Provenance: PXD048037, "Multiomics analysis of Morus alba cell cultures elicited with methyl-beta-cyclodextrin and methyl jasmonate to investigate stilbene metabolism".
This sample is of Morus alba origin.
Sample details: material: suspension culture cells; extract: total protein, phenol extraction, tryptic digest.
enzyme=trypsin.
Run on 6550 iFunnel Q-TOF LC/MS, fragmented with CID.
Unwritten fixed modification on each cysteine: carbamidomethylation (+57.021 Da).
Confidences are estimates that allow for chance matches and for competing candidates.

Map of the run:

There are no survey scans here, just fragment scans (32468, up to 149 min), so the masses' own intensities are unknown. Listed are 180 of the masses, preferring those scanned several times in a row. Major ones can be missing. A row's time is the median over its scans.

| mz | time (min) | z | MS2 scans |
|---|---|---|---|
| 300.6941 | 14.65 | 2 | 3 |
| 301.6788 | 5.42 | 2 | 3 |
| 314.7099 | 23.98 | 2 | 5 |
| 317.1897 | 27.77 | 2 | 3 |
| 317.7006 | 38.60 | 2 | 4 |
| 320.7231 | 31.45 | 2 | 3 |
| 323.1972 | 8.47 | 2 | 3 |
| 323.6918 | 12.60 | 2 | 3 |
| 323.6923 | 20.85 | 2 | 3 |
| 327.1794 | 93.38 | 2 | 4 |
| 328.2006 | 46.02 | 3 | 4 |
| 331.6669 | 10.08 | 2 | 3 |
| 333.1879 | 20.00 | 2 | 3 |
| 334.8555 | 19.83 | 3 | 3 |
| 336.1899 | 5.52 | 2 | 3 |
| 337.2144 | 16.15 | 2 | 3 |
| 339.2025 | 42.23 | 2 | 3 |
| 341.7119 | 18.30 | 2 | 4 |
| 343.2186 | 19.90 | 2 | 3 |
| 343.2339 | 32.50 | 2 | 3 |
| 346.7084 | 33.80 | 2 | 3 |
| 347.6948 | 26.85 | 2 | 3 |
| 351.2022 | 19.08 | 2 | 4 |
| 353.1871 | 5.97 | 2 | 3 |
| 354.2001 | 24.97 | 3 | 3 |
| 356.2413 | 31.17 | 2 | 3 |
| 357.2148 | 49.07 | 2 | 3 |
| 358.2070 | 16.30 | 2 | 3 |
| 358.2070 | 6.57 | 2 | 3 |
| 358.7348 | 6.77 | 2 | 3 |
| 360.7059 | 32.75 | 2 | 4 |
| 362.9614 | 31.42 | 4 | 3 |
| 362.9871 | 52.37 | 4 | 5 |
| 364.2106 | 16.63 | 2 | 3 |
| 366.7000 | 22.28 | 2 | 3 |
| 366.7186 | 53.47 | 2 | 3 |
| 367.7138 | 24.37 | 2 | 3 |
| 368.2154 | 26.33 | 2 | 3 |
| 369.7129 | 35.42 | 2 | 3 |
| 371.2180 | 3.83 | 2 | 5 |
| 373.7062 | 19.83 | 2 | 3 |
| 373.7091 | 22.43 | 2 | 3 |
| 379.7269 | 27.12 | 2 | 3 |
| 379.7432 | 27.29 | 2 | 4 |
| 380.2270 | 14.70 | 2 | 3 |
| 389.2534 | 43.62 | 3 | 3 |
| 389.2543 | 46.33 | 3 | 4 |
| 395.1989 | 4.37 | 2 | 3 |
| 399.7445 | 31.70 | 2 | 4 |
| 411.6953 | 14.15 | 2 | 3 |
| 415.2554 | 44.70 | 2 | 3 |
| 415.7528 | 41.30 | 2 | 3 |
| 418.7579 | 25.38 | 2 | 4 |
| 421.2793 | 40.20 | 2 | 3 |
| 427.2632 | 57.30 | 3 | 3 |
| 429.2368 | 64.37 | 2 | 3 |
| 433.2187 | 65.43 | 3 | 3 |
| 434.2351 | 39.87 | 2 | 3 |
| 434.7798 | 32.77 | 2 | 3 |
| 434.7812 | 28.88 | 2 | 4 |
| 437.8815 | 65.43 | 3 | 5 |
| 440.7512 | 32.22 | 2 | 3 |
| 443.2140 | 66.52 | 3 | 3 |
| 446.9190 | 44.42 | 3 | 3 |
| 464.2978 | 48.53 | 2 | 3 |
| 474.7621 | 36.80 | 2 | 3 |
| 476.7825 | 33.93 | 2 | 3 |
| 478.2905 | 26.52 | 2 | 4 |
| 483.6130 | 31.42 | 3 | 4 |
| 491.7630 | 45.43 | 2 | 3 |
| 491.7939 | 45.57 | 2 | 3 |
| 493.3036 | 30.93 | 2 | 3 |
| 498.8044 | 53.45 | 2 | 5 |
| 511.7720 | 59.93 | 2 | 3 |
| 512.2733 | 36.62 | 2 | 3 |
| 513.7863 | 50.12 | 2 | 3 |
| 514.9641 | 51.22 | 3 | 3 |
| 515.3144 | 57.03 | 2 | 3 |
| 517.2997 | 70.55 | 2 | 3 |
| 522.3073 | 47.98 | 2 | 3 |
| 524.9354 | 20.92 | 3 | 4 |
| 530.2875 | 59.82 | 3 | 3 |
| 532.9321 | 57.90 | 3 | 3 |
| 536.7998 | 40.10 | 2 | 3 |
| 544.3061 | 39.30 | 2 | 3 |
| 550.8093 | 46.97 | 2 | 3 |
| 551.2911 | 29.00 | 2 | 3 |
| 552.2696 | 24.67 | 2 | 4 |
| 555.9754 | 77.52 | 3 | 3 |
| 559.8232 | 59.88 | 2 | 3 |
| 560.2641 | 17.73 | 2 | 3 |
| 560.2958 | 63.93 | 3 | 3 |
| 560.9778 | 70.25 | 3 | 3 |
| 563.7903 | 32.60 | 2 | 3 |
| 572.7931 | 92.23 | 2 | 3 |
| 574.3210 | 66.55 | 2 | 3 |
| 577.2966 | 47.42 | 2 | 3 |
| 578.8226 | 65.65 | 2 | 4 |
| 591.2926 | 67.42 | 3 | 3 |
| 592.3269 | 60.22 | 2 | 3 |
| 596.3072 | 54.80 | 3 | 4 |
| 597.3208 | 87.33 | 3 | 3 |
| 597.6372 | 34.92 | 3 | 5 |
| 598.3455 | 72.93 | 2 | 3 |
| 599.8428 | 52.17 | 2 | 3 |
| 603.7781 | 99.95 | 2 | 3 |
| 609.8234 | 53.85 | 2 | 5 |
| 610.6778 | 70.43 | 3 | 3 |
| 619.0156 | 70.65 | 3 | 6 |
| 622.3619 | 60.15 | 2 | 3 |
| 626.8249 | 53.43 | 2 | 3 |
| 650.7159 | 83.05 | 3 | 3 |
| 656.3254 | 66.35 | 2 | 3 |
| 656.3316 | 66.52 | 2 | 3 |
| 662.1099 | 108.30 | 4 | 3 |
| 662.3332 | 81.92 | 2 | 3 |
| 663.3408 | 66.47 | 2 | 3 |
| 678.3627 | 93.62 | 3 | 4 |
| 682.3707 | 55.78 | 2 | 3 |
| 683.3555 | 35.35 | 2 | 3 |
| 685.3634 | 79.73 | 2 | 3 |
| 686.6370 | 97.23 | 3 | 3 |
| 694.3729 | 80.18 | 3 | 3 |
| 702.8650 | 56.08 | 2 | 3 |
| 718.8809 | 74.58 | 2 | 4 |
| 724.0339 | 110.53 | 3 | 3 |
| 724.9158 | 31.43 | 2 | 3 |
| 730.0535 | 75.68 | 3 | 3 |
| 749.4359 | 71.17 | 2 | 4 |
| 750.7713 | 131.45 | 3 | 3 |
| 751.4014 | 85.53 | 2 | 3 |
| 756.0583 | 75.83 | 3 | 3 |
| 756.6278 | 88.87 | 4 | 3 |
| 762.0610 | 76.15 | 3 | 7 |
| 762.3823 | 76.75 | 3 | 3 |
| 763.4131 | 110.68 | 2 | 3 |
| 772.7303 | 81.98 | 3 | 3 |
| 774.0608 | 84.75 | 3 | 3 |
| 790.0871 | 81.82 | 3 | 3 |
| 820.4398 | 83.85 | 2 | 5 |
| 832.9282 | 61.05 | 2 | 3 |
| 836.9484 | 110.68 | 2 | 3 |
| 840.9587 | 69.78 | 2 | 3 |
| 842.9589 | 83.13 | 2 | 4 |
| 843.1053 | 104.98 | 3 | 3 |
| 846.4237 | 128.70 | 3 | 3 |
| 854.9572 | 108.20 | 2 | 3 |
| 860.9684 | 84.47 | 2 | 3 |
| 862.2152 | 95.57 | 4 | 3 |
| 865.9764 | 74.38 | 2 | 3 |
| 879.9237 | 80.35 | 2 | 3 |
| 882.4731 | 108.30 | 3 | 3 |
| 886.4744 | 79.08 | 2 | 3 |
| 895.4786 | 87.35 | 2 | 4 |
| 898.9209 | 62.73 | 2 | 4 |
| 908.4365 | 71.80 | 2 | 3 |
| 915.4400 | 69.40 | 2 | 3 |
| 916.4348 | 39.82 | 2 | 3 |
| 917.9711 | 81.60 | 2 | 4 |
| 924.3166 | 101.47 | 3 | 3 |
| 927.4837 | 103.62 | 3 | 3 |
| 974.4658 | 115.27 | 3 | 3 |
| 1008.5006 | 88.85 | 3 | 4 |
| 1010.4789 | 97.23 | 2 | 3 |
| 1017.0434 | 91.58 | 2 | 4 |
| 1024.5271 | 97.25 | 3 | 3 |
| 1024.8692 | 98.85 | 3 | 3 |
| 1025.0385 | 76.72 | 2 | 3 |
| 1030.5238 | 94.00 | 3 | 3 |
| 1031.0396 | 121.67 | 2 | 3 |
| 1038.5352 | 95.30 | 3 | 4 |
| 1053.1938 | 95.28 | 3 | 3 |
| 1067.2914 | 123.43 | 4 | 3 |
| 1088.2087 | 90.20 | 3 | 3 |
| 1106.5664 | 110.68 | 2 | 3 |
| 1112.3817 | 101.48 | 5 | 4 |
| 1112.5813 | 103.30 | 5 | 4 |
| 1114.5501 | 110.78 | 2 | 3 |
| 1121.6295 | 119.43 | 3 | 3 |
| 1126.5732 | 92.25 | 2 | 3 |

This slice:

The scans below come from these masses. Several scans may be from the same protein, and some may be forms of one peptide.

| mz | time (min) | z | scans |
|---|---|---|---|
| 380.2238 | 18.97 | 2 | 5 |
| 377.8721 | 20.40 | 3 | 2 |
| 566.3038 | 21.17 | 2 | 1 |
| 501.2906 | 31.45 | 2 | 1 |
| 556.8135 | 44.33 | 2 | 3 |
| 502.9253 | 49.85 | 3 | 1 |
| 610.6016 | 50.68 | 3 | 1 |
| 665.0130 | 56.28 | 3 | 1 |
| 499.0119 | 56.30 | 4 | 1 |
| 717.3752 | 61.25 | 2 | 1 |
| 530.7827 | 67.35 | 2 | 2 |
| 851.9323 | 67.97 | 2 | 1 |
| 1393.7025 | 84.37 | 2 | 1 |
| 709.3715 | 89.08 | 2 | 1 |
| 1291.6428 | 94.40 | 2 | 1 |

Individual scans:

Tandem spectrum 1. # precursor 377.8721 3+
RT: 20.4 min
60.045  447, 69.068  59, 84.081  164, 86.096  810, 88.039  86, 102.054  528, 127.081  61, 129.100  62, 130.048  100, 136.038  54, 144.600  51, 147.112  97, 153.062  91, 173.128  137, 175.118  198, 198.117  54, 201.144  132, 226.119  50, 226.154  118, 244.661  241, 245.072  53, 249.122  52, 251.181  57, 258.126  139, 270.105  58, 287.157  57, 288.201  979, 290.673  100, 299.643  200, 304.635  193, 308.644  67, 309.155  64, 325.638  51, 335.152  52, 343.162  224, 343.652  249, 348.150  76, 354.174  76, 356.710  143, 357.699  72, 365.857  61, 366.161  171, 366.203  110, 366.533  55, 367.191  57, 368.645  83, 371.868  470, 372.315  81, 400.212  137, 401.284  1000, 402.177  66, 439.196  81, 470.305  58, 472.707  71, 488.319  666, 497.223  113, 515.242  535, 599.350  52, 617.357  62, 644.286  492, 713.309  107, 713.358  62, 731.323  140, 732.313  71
Interpreted peaks:
175.118 y1
288.201 y2
401.284 y3
201.144 y3^2
488.319 y4
244.661 y4^2
617.357 y5
226.154 b2
400.212 b4
515.242 b5
258.126 b5^2
644.286 b6
731.323 b7
366.161 b7^2
470.305 y4-18
599.350 y5-18
249.122 b5-18^2
713.309 b7-18
371.868 p-18^3
60.045 imm S
84.081 imm K-17
86.096 imm L/I
88.039 imm D
102.054 imm E
Proposed peptides:
1. KPSSDESLLR - confident, 99%

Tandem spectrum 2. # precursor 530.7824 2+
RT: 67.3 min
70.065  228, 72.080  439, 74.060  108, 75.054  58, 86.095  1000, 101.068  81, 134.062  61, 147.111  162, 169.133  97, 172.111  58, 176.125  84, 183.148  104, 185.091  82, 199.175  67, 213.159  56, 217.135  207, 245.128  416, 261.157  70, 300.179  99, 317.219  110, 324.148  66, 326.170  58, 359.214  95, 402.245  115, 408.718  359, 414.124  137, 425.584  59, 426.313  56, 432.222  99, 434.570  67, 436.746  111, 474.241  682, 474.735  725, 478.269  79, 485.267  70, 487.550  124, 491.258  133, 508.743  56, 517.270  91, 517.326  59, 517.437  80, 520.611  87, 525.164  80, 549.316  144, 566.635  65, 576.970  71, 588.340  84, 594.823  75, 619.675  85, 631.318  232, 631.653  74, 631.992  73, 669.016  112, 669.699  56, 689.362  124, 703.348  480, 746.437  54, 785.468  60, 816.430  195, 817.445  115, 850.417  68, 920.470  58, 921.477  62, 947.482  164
Interpreted peaks:
402.245 y3
517.270 y4
703.348 y5
816.430 y6
408.718 y6^2
947.482 y7
474.241 y7^2
245.128 b2
217.135 a2
86.095 imm L/I
Proposed peptides:
1. LMIWDLNR - fairly confident, 95%

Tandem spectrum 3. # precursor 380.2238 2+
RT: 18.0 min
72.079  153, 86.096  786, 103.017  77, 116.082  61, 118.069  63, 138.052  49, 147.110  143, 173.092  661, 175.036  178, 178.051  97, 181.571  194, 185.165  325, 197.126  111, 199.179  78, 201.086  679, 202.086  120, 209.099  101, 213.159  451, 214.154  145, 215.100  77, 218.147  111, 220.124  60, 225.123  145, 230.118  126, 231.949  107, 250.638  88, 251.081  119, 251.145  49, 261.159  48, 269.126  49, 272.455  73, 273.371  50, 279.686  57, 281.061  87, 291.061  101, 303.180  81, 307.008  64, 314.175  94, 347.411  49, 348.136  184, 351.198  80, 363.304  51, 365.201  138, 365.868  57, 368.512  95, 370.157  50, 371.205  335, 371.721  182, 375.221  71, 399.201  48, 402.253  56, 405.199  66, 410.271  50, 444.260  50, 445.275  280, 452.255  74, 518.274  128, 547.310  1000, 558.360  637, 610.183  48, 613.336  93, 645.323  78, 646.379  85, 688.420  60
Interpreted peaks:
147.110 y1
218.147 y2
445.275 y5
558.360 y6
279.686 y6^2
201.086 b2
314.175 b3
173.092 a2
371.205 p-17^2
72.079 imm V
86.096 imm L/I
Proposed peptides:
1. AELGAVAK with an M+1 precursor - leaning, 80%

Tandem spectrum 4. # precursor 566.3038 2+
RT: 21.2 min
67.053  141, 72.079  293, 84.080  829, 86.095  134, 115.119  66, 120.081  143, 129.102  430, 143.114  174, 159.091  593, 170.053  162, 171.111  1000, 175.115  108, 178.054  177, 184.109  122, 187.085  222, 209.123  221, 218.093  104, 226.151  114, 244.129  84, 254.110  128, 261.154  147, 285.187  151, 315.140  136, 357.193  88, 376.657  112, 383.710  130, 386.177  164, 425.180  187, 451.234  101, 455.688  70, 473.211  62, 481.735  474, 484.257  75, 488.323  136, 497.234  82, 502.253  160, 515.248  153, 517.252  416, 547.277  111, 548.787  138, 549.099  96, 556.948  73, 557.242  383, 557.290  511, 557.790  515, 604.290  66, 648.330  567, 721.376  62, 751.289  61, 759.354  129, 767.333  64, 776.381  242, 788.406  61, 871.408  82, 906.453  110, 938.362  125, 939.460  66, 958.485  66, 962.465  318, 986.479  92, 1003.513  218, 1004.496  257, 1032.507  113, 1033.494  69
The same neutral mass as scan 1, at another charge. The peaks in common include scan 1's b2, b5 and y4.
Interpreted peaks:
488.323 y4
906.453 y8
1003.513 y9
502.253 y9^2
226.151 b2
515.248 b5
986.479 y9-17
497.234 b5-18
939.460 b9-18
285.187 a3
557.290 p-18^2
557.790 p-17^2
84.080 imm K-17
86.095 imm L/I
Proposed peptides:
1. KPSSDESLLR - fairly confident, 90%

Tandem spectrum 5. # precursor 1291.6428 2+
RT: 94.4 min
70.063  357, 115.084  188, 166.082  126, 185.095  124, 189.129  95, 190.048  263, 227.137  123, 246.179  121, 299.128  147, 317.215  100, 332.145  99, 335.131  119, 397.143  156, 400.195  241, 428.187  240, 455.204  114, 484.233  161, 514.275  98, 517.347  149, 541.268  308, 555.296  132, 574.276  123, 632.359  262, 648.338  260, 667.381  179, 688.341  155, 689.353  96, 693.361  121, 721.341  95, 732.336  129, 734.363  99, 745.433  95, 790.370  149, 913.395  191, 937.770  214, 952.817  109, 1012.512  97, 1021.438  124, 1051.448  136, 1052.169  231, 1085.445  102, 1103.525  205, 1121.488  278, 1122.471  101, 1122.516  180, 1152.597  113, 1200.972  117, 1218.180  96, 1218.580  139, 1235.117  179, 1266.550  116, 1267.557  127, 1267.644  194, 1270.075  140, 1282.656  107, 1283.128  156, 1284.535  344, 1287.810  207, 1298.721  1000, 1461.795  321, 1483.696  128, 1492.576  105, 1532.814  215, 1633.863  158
Interpreted peaks:
246.179 y2
317.215 y3
632.359 y6
745.433 y7
1298.721 y12
1461.795 y13
1532.814 y14
1633.863 y15
541.268 b6
688.341 b7
1121.488 b11
1284.535 b12
1012.512 y18-18^2
1266.550 b12-18
1282.656 p-18^2
1283.128 p-17^2
70.063 imm P
1267.557 b12-18+i
Proposed peptides:
1. GGPSLEFTCTAYPDEIVIDSLAVK - fairly confident, 90%

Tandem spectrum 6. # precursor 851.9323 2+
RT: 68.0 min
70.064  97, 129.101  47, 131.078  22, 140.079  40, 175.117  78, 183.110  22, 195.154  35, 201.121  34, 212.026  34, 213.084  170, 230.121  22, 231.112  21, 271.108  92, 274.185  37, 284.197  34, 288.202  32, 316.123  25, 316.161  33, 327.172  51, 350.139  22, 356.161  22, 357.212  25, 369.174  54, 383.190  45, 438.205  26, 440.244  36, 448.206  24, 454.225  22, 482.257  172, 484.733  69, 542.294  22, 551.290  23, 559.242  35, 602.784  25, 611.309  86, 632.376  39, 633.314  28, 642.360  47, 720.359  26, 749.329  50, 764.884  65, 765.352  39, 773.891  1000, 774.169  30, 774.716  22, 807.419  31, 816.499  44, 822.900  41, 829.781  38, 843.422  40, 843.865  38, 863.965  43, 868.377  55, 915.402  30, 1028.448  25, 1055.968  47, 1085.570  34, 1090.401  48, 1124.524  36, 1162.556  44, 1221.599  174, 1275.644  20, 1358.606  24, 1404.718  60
Interpreted peaks:
175.117 y1
274.185 y2
632.376 y6
1221.599 y11
611.309 y11^2
773.891 y14^2
369.174 b4
482.257 b5
602.784 y11-17^2
764.884 y14-18^2
129.101 a2
843.422 p-17^2
183.110 int. SL-18
201.121 int. SL
213.084 int. PD
284.197 int. LAV
454.225 int. DLPQ
70.064 imm P
Proposed peptides:
1. GVPDLPQCGFSSLAVR - fairly confident, 90%

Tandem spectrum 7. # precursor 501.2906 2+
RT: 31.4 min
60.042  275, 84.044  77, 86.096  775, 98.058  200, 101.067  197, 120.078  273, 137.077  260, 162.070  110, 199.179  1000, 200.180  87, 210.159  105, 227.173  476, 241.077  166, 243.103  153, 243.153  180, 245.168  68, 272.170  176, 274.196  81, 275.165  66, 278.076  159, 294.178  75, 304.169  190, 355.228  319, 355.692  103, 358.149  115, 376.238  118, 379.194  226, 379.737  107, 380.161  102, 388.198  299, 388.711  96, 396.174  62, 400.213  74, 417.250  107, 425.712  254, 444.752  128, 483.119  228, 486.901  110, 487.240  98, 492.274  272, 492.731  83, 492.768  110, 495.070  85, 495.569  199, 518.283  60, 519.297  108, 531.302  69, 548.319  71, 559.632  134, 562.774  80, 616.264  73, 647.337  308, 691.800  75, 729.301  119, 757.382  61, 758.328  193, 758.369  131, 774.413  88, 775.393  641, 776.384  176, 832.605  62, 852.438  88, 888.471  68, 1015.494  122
Interpreted peaks:
417.250 y3
518.283 y4
647.337 y5
775.393 y6
388.198 y6^2
888.471 y7
227.173 b2
355.228 b3
400.213 y3-17
757.382 y6-18
758.369 y6-17
379.194 y6-18^2
199.179 a2
492.274 p-18^2
492.768 p-17^2
84.044 imm E-18
86.096 imm L/I
200.180 a2+i
Proposed peptides:
1. LLQETIER - fairly confident, 90%

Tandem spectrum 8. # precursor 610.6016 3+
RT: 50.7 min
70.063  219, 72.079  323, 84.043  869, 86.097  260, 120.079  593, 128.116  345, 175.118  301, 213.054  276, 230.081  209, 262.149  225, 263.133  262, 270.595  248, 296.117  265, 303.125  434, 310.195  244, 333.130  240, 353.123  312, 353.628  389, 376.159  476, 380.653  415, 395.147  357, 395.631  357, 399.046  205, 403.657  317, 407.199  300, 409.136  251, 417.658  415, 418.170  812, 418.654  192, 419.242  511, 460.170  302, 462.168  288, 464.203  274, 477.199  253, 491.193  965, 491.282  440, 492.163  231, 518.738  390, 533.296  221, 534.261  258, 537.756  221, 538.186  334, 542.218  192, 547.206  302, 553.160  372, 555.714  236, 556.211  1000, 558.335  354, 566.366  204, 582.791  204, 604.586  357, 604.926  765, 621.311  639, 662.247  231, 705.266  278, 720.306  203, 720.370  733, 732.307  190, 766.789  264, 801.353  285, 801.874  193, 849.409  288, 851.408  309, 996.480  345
Interpreted peaks:
175.118 y1
419.242 y3
534.261 y4
720.370 y6
849.409 y7
996.480 y8
801.353 y13^2
705.266 b6
417.658 b7^2
491.193 b8^2
555.714 b9^2
547.206 b9-17^2
604.586 p-18^3
604.926 p-17^3
72.079 imm V
84.043 imm E-18
86.097 imm L/I
120.079 imm F
Proposed peptides:
1. NNHSHN(+0.98)EFEVSDMLR - tentative, 40%
2. NN(+0.98)HSHNEFEVSDMLR - doubtful, 25%
3. N(+0.98)NHSHNEFEVSDMLR - doubtful, 25%

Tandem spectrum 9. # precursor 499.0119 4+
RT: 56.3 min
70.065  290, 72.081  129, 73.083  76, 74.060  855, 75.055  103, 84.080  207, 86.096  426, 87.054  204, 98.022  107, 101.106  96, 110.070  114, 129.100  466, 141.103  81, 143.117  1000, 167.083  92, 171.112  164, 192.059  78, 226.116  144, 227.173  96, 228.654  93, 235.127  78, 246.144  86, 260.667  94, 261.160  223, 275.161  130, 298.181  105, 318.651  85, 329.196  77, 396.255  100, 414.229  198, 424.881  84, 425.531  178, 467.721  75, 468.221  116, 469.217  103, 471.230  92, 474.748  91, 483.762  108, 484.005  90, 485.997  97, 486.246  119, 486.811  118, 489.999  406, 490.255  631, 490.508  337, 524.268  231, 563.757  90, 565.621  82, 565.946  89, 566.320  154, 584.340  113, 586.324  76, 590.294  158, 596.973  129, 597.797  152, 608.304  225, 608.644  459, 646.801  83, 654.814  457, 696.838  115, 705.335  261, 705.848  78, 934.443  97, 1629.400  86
Interpreted peaks:
74.060 y1^2
261.160 y2
934.443 y7
467.721 y7^2
524.268 y8^2
597.797 y9^2
654.814 y10^2
705.335 y11^2
565.621 y14^3
608.304 y15^3
171.112 b2
396.255 b4
584.340 b6
129.100 y1-18
696.838 y11-17^2
141.103 b3-18^2
566.320 b6-18
143.117 a2
414.229 int. KPST
70.065 imm P
84.080 imm K-17
86.096 imm L/I
87.054 imm N
101.106 imm K
110.070 imm H
608.644 y15^3+i
Proposed peptides:
1. GIKPSTTNFLHEYMINK - confident, 99%

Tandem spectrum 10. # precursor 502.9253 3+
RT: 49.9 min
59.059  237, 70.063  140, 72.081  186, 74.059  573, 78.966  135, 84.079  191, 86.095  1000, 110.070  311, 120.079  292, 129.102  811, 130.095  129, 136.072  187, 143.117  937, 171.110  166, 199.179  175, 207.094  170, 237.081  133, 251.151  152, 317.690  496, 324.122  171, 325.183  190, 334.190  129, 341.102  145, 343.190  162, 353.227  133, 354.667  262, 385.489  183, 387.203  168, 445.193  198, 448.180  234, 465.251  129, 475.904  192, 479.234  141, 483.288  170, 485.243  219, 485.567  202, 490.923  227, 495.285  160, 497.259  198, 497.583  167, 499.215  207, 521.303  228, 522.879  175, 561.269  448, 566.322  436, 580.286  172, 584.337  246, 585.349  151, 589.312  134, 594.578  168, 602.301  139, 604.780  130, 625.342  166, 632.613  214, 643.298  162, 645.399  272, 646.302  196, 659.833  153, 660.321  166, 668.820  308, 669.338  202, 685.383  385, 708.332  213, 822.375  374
Relative to scan 9, the neutral mass is about 486.26 Da lighter. Shared peaks include scan 9's b2 and b6. Moved by the same mass, divided by the ion's charge: that scan's y7 to 448.180 (y3 here), y9^2 to 354.667 (y5^2 here).
Interpreted peaks:
448.180 y3
561.269 y4
708.332 y5
354.667 y5^2
822.375 y6
604.780 y10^2
668.820 y11^2
171.110 b2
483.288 b5
584.337 b6
685.383 b7
343.190 b7^2
659.833 y11-18^2
660.321 y11-17^2
566.322 b6-18
334.190 b7-18^2
143.117 a2
251.151 int. LH
70.063 imm P
74.059 imm T
86.095 imm L/I
110.070 imm H
120.079 imm F
136.072 imm Y
Proposed peptides:
1. GIKPSTTNFLHEY - confident, 99%

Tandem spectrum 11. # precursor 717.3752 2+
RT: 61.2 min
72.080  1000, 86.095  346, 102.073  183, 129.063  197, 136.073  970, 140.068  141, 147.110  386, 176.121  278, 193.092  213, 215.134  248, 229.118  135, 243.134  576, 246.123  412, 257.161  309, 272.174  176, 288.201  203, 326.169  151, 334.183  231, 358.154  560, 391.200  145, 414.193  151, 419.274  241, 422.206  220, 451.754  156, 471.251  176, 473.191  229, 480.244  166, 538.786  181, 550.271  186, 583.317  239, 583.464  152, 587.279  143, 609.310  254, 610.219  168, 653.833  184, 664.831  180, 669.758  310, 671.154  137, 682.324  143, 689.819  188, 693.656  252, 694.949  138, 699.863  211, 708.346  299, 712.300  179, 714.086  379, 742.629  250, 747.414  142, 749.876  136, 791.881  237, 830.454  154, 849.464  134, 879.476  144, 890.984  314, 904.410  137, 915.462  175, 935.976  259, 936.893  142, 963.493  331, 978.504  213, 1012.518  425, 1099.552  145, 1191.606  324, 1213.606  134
Interpreted peaks:
288.201 y2
747.414 y6
963.493 y8
538.786 y9^2
1191.606 y10
243.134 b2
358.154 b3
471.251 b4
830.454 y7-18
86.095 imm L/I
Proposed peptides:
1. LEDLDTTNMILR - fairly confident, 90%

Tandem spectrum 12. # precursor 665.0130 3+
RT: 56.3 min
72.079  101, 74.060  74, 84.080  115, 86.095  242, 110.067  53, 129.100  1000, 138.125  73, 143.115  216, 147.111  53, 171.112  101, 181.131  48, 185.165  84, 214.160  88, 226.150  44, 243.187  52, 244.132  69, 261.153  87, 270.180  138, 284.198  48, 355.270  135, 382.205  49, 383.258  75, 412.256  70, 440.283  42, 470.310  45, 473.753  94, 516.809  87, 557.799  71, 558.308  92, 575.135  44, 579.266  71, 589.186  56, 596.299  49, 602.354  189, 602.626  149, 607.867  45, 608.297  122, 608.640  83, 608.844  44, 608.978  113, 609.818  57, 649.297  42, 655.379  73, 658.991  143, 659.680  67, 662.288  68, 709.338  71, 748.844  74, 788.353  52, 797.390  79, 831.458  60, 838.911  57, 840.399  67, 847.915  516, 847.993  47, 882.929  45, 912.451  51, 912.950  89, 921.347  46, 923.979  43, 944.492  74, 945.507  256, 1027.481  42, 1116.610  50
Same neutral mass as scan 9, in a different charge state and at about the same time. The peaks in common include that scan's b2, y1^2 and y2.
Interpreted peaks:
147.111 y1
74.060 y1^2
261.153 y2
797.390 y6
847.915 y14^2
171.112 b2
473.753 b9^2
923.979 b16^2
244.132 y2-17
838.911 y14-18^2
143.115 a2
84.080 imm K-17
86.095 imm L/I
Proposed peptides:
1. GIKPSTTNFLHEYMINK - fairly confident, 90%

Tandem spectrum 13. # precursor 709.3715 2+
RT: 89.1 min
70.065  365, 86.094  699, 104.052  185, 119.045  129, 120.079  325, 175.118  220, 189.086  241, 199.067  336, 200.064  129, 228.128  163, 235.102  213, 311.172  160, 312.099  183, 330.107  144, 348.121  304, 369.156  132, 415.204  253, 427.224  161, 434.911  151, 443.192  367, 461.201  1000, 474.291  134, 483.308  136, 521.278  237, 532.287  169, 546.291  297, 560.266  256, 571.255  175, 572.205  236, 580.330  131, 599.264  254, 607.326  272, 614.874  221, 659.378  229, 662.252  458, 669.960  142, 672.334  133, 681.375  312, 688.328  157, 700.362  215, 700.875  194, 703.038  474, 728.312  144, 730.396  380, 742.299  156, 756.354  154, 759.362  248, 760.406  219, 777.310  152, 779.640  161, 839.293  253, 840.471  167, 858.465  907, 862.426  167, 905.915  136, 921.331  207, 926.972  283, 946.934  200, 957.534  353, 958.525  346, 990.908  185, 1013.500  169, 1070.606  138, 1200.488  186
Interpreted peaks:
175.118 y1
546.291 y4
659.378 y5
730.396 y6
858.465 y7
957.534 y8
1070.606 y9
348.121 b3
461.201 b4
560.266 b5
688.328 b6
759.362 b7
840.471 y7-18
199.067 b2-18
330.107 b3-18
443.192 b4-18
189.086 a2
700.362 p-18^2
86.094 imm L/I
104.052 imm M
Proposed peptides:
1. ESMLVQALED(+14.02)LR - tentative, 50%
2. ESMLVQALE(+14.02)DLR - doubtful, 35%

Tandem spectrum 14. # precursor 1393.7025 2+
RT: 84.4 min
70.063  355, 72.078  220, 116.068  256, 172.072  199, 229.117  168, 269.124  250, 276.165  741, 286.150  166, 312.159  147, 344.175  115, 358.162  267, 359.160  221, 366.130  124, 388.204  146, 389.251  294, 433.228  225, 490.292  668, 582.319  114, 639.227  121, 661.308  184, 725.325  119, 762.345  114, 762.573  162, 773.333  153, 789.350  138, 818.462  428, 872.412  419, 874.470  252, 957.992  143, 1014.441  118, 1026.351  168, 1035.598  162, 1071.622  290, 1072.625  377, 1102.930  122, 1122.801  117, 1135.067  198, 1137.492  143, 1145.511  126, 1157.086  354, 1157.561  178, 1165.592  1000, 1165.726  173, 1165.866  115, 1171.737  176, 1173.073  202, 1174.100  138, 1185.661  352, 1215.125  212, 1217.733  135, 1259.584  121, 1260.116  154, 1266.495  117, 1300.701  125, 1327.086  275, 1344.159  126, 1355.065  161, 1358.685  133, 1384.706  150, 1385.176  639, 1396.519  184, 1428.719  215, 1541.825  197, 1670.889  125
Interpreted peaks:
276.165 y2
389.251 y3
490.292 y4
818.462 y7
1071.622 y10
1185.661 y11
1300.701 y12
1428.719 y13
1541.825 y14
1670.889 y15
957.992 y17^2
1165.592 y21^2
1215.125 y22^2
1344.159 y24^2
229.117 b2
358.162 b3
872.412 b8
1358.685 b12
1157.086 y21-17^2
1384.706 p-18^2
1385.176 p-17^2
172.072 int. NG
269.124 int. PNG
70.063 imm P
72.078 imm V
1072.625 y10+i
Proposed peptides:
1. VEEVPNGFPFEIQDNPGVQTVTLTR - confident, 99%

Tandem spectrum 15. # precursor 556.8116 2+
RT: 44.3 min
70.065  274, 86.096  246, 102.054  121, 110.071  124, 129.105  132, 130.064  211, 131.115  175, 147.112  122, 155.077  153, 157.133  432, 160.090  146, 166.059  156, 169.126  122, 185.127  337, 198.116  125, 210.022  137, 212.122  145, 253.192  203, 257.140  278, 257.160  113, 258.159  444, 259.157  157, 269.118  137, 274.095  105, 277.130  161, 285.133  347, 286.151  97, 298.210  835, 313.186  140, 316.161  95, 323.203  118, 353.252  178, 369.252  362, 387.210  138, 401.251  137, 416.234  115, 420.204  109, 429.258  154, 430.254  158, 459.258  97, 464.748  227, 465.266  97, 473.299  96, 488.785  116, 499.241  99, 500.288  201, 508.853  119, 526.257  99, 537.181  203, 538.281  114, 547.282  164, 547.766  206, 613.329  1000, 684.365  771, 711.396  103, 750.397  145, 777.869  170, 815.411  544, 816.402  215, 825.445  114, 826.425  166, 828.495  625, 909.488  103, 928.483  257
Interpreted peaks:
147.112 y1
459.258 y5
613.329 y7
684.365 y8
815.411 y9
928.483 y10
464.748 y10^2
185.127 b2
298.210 b3
429.258 b4
500.288 b5
909.488 b10
157.133 a2
70.065 imm P
86.096 imm L/I
Proposed peptides:
1. ALLMAGPPGTGK - confident, 99%

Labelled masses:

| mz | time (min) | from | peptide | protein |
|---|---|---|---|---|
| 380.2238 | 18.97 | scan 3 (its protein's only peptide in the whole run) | AELGAVAK with an M+1 precursor (uncertain) | Exosome complex component (W9SRI6), if the peptide is right (rests on one peptide) |
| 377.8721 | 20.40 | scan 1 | KPSSDESLLR | Mitochondrial glycoprotein (W9S1Z5) |
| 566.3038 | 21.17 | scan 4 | KPSSDESLLR | Mitochondrial glycoprotein (W9S1Z5) |
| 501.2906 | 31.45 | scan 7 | LLQETIER | Golgin candidate 5 (W9RUW8) |
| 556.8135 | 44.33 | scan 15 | ALLMAGPPGTGK | RuvB-like helicase (W9QZR4) |
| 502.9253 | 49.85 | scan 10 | GIKPSTTNFLHEY | Mitochondrial glycoprotein (W9S1Z5) |
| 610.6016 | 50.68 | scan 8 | NNHSHN(+0.98)EFEVSDMLR (site uncertain) | Glutamate decarboxylase (W9REF8) |
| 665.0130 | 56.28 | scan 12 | GIKPSTTNFLHEYMINK | Mitochondrial glycoprotein (W9S1Z5) |
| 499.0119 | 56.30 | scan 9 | GIKPSTTNFLHEYMINK | Mitochondrial glycoprotein (W9S1Z5) |
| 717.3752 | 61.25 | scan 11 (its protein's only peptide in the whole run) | LEDLDTTNMILR | ATP-dependent Clp protease proteolytic subunit (W9R0I5) (rests on one peptide) |
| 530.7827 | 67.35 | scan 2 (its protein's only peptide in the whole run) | LMIWDLNR | a variant or close relative of Serine hydroxymethyltransferase (W9REX0) (rests on one peptide) |
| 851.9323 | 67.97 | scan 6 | GVPDLPQCGFSSLAVR | Monothiol glutaredoxin-S15 (W9QF66) |
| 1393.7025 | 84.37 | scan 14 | VEEVPNGFPFEIQDNPGVQTVTLTR | Mitochondrial glycoprotein (W9S1Z5) |
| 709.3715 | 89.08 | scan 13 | ESMLVQALED(+14.02)LR (site uncertain) | Golgin candidate 5 (W9RUW8) |
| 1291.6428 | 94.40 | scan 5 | GGPSLEFTCTAYPDEIVIDSLAVK | Mitochondrial glycoprotein (W9S1Z5) |

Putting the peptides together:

- Scans 1, 4, 5, 9, 10, 12 and 14: 5 peptides of Mitochondrial glycoprotein (L484_009891, W9S1Z5, Morus notabilis). These scans cover residues 67-76, 94-118, 167-190 and 224-240 of its 258 residues.
- Scans 7 and 13: 2 peptides of Golgin candidate 5 (L484_026219, W9RUW8, Morus notabilis). These scans cover residues 578-585 and 634-645 of its 1520 residues.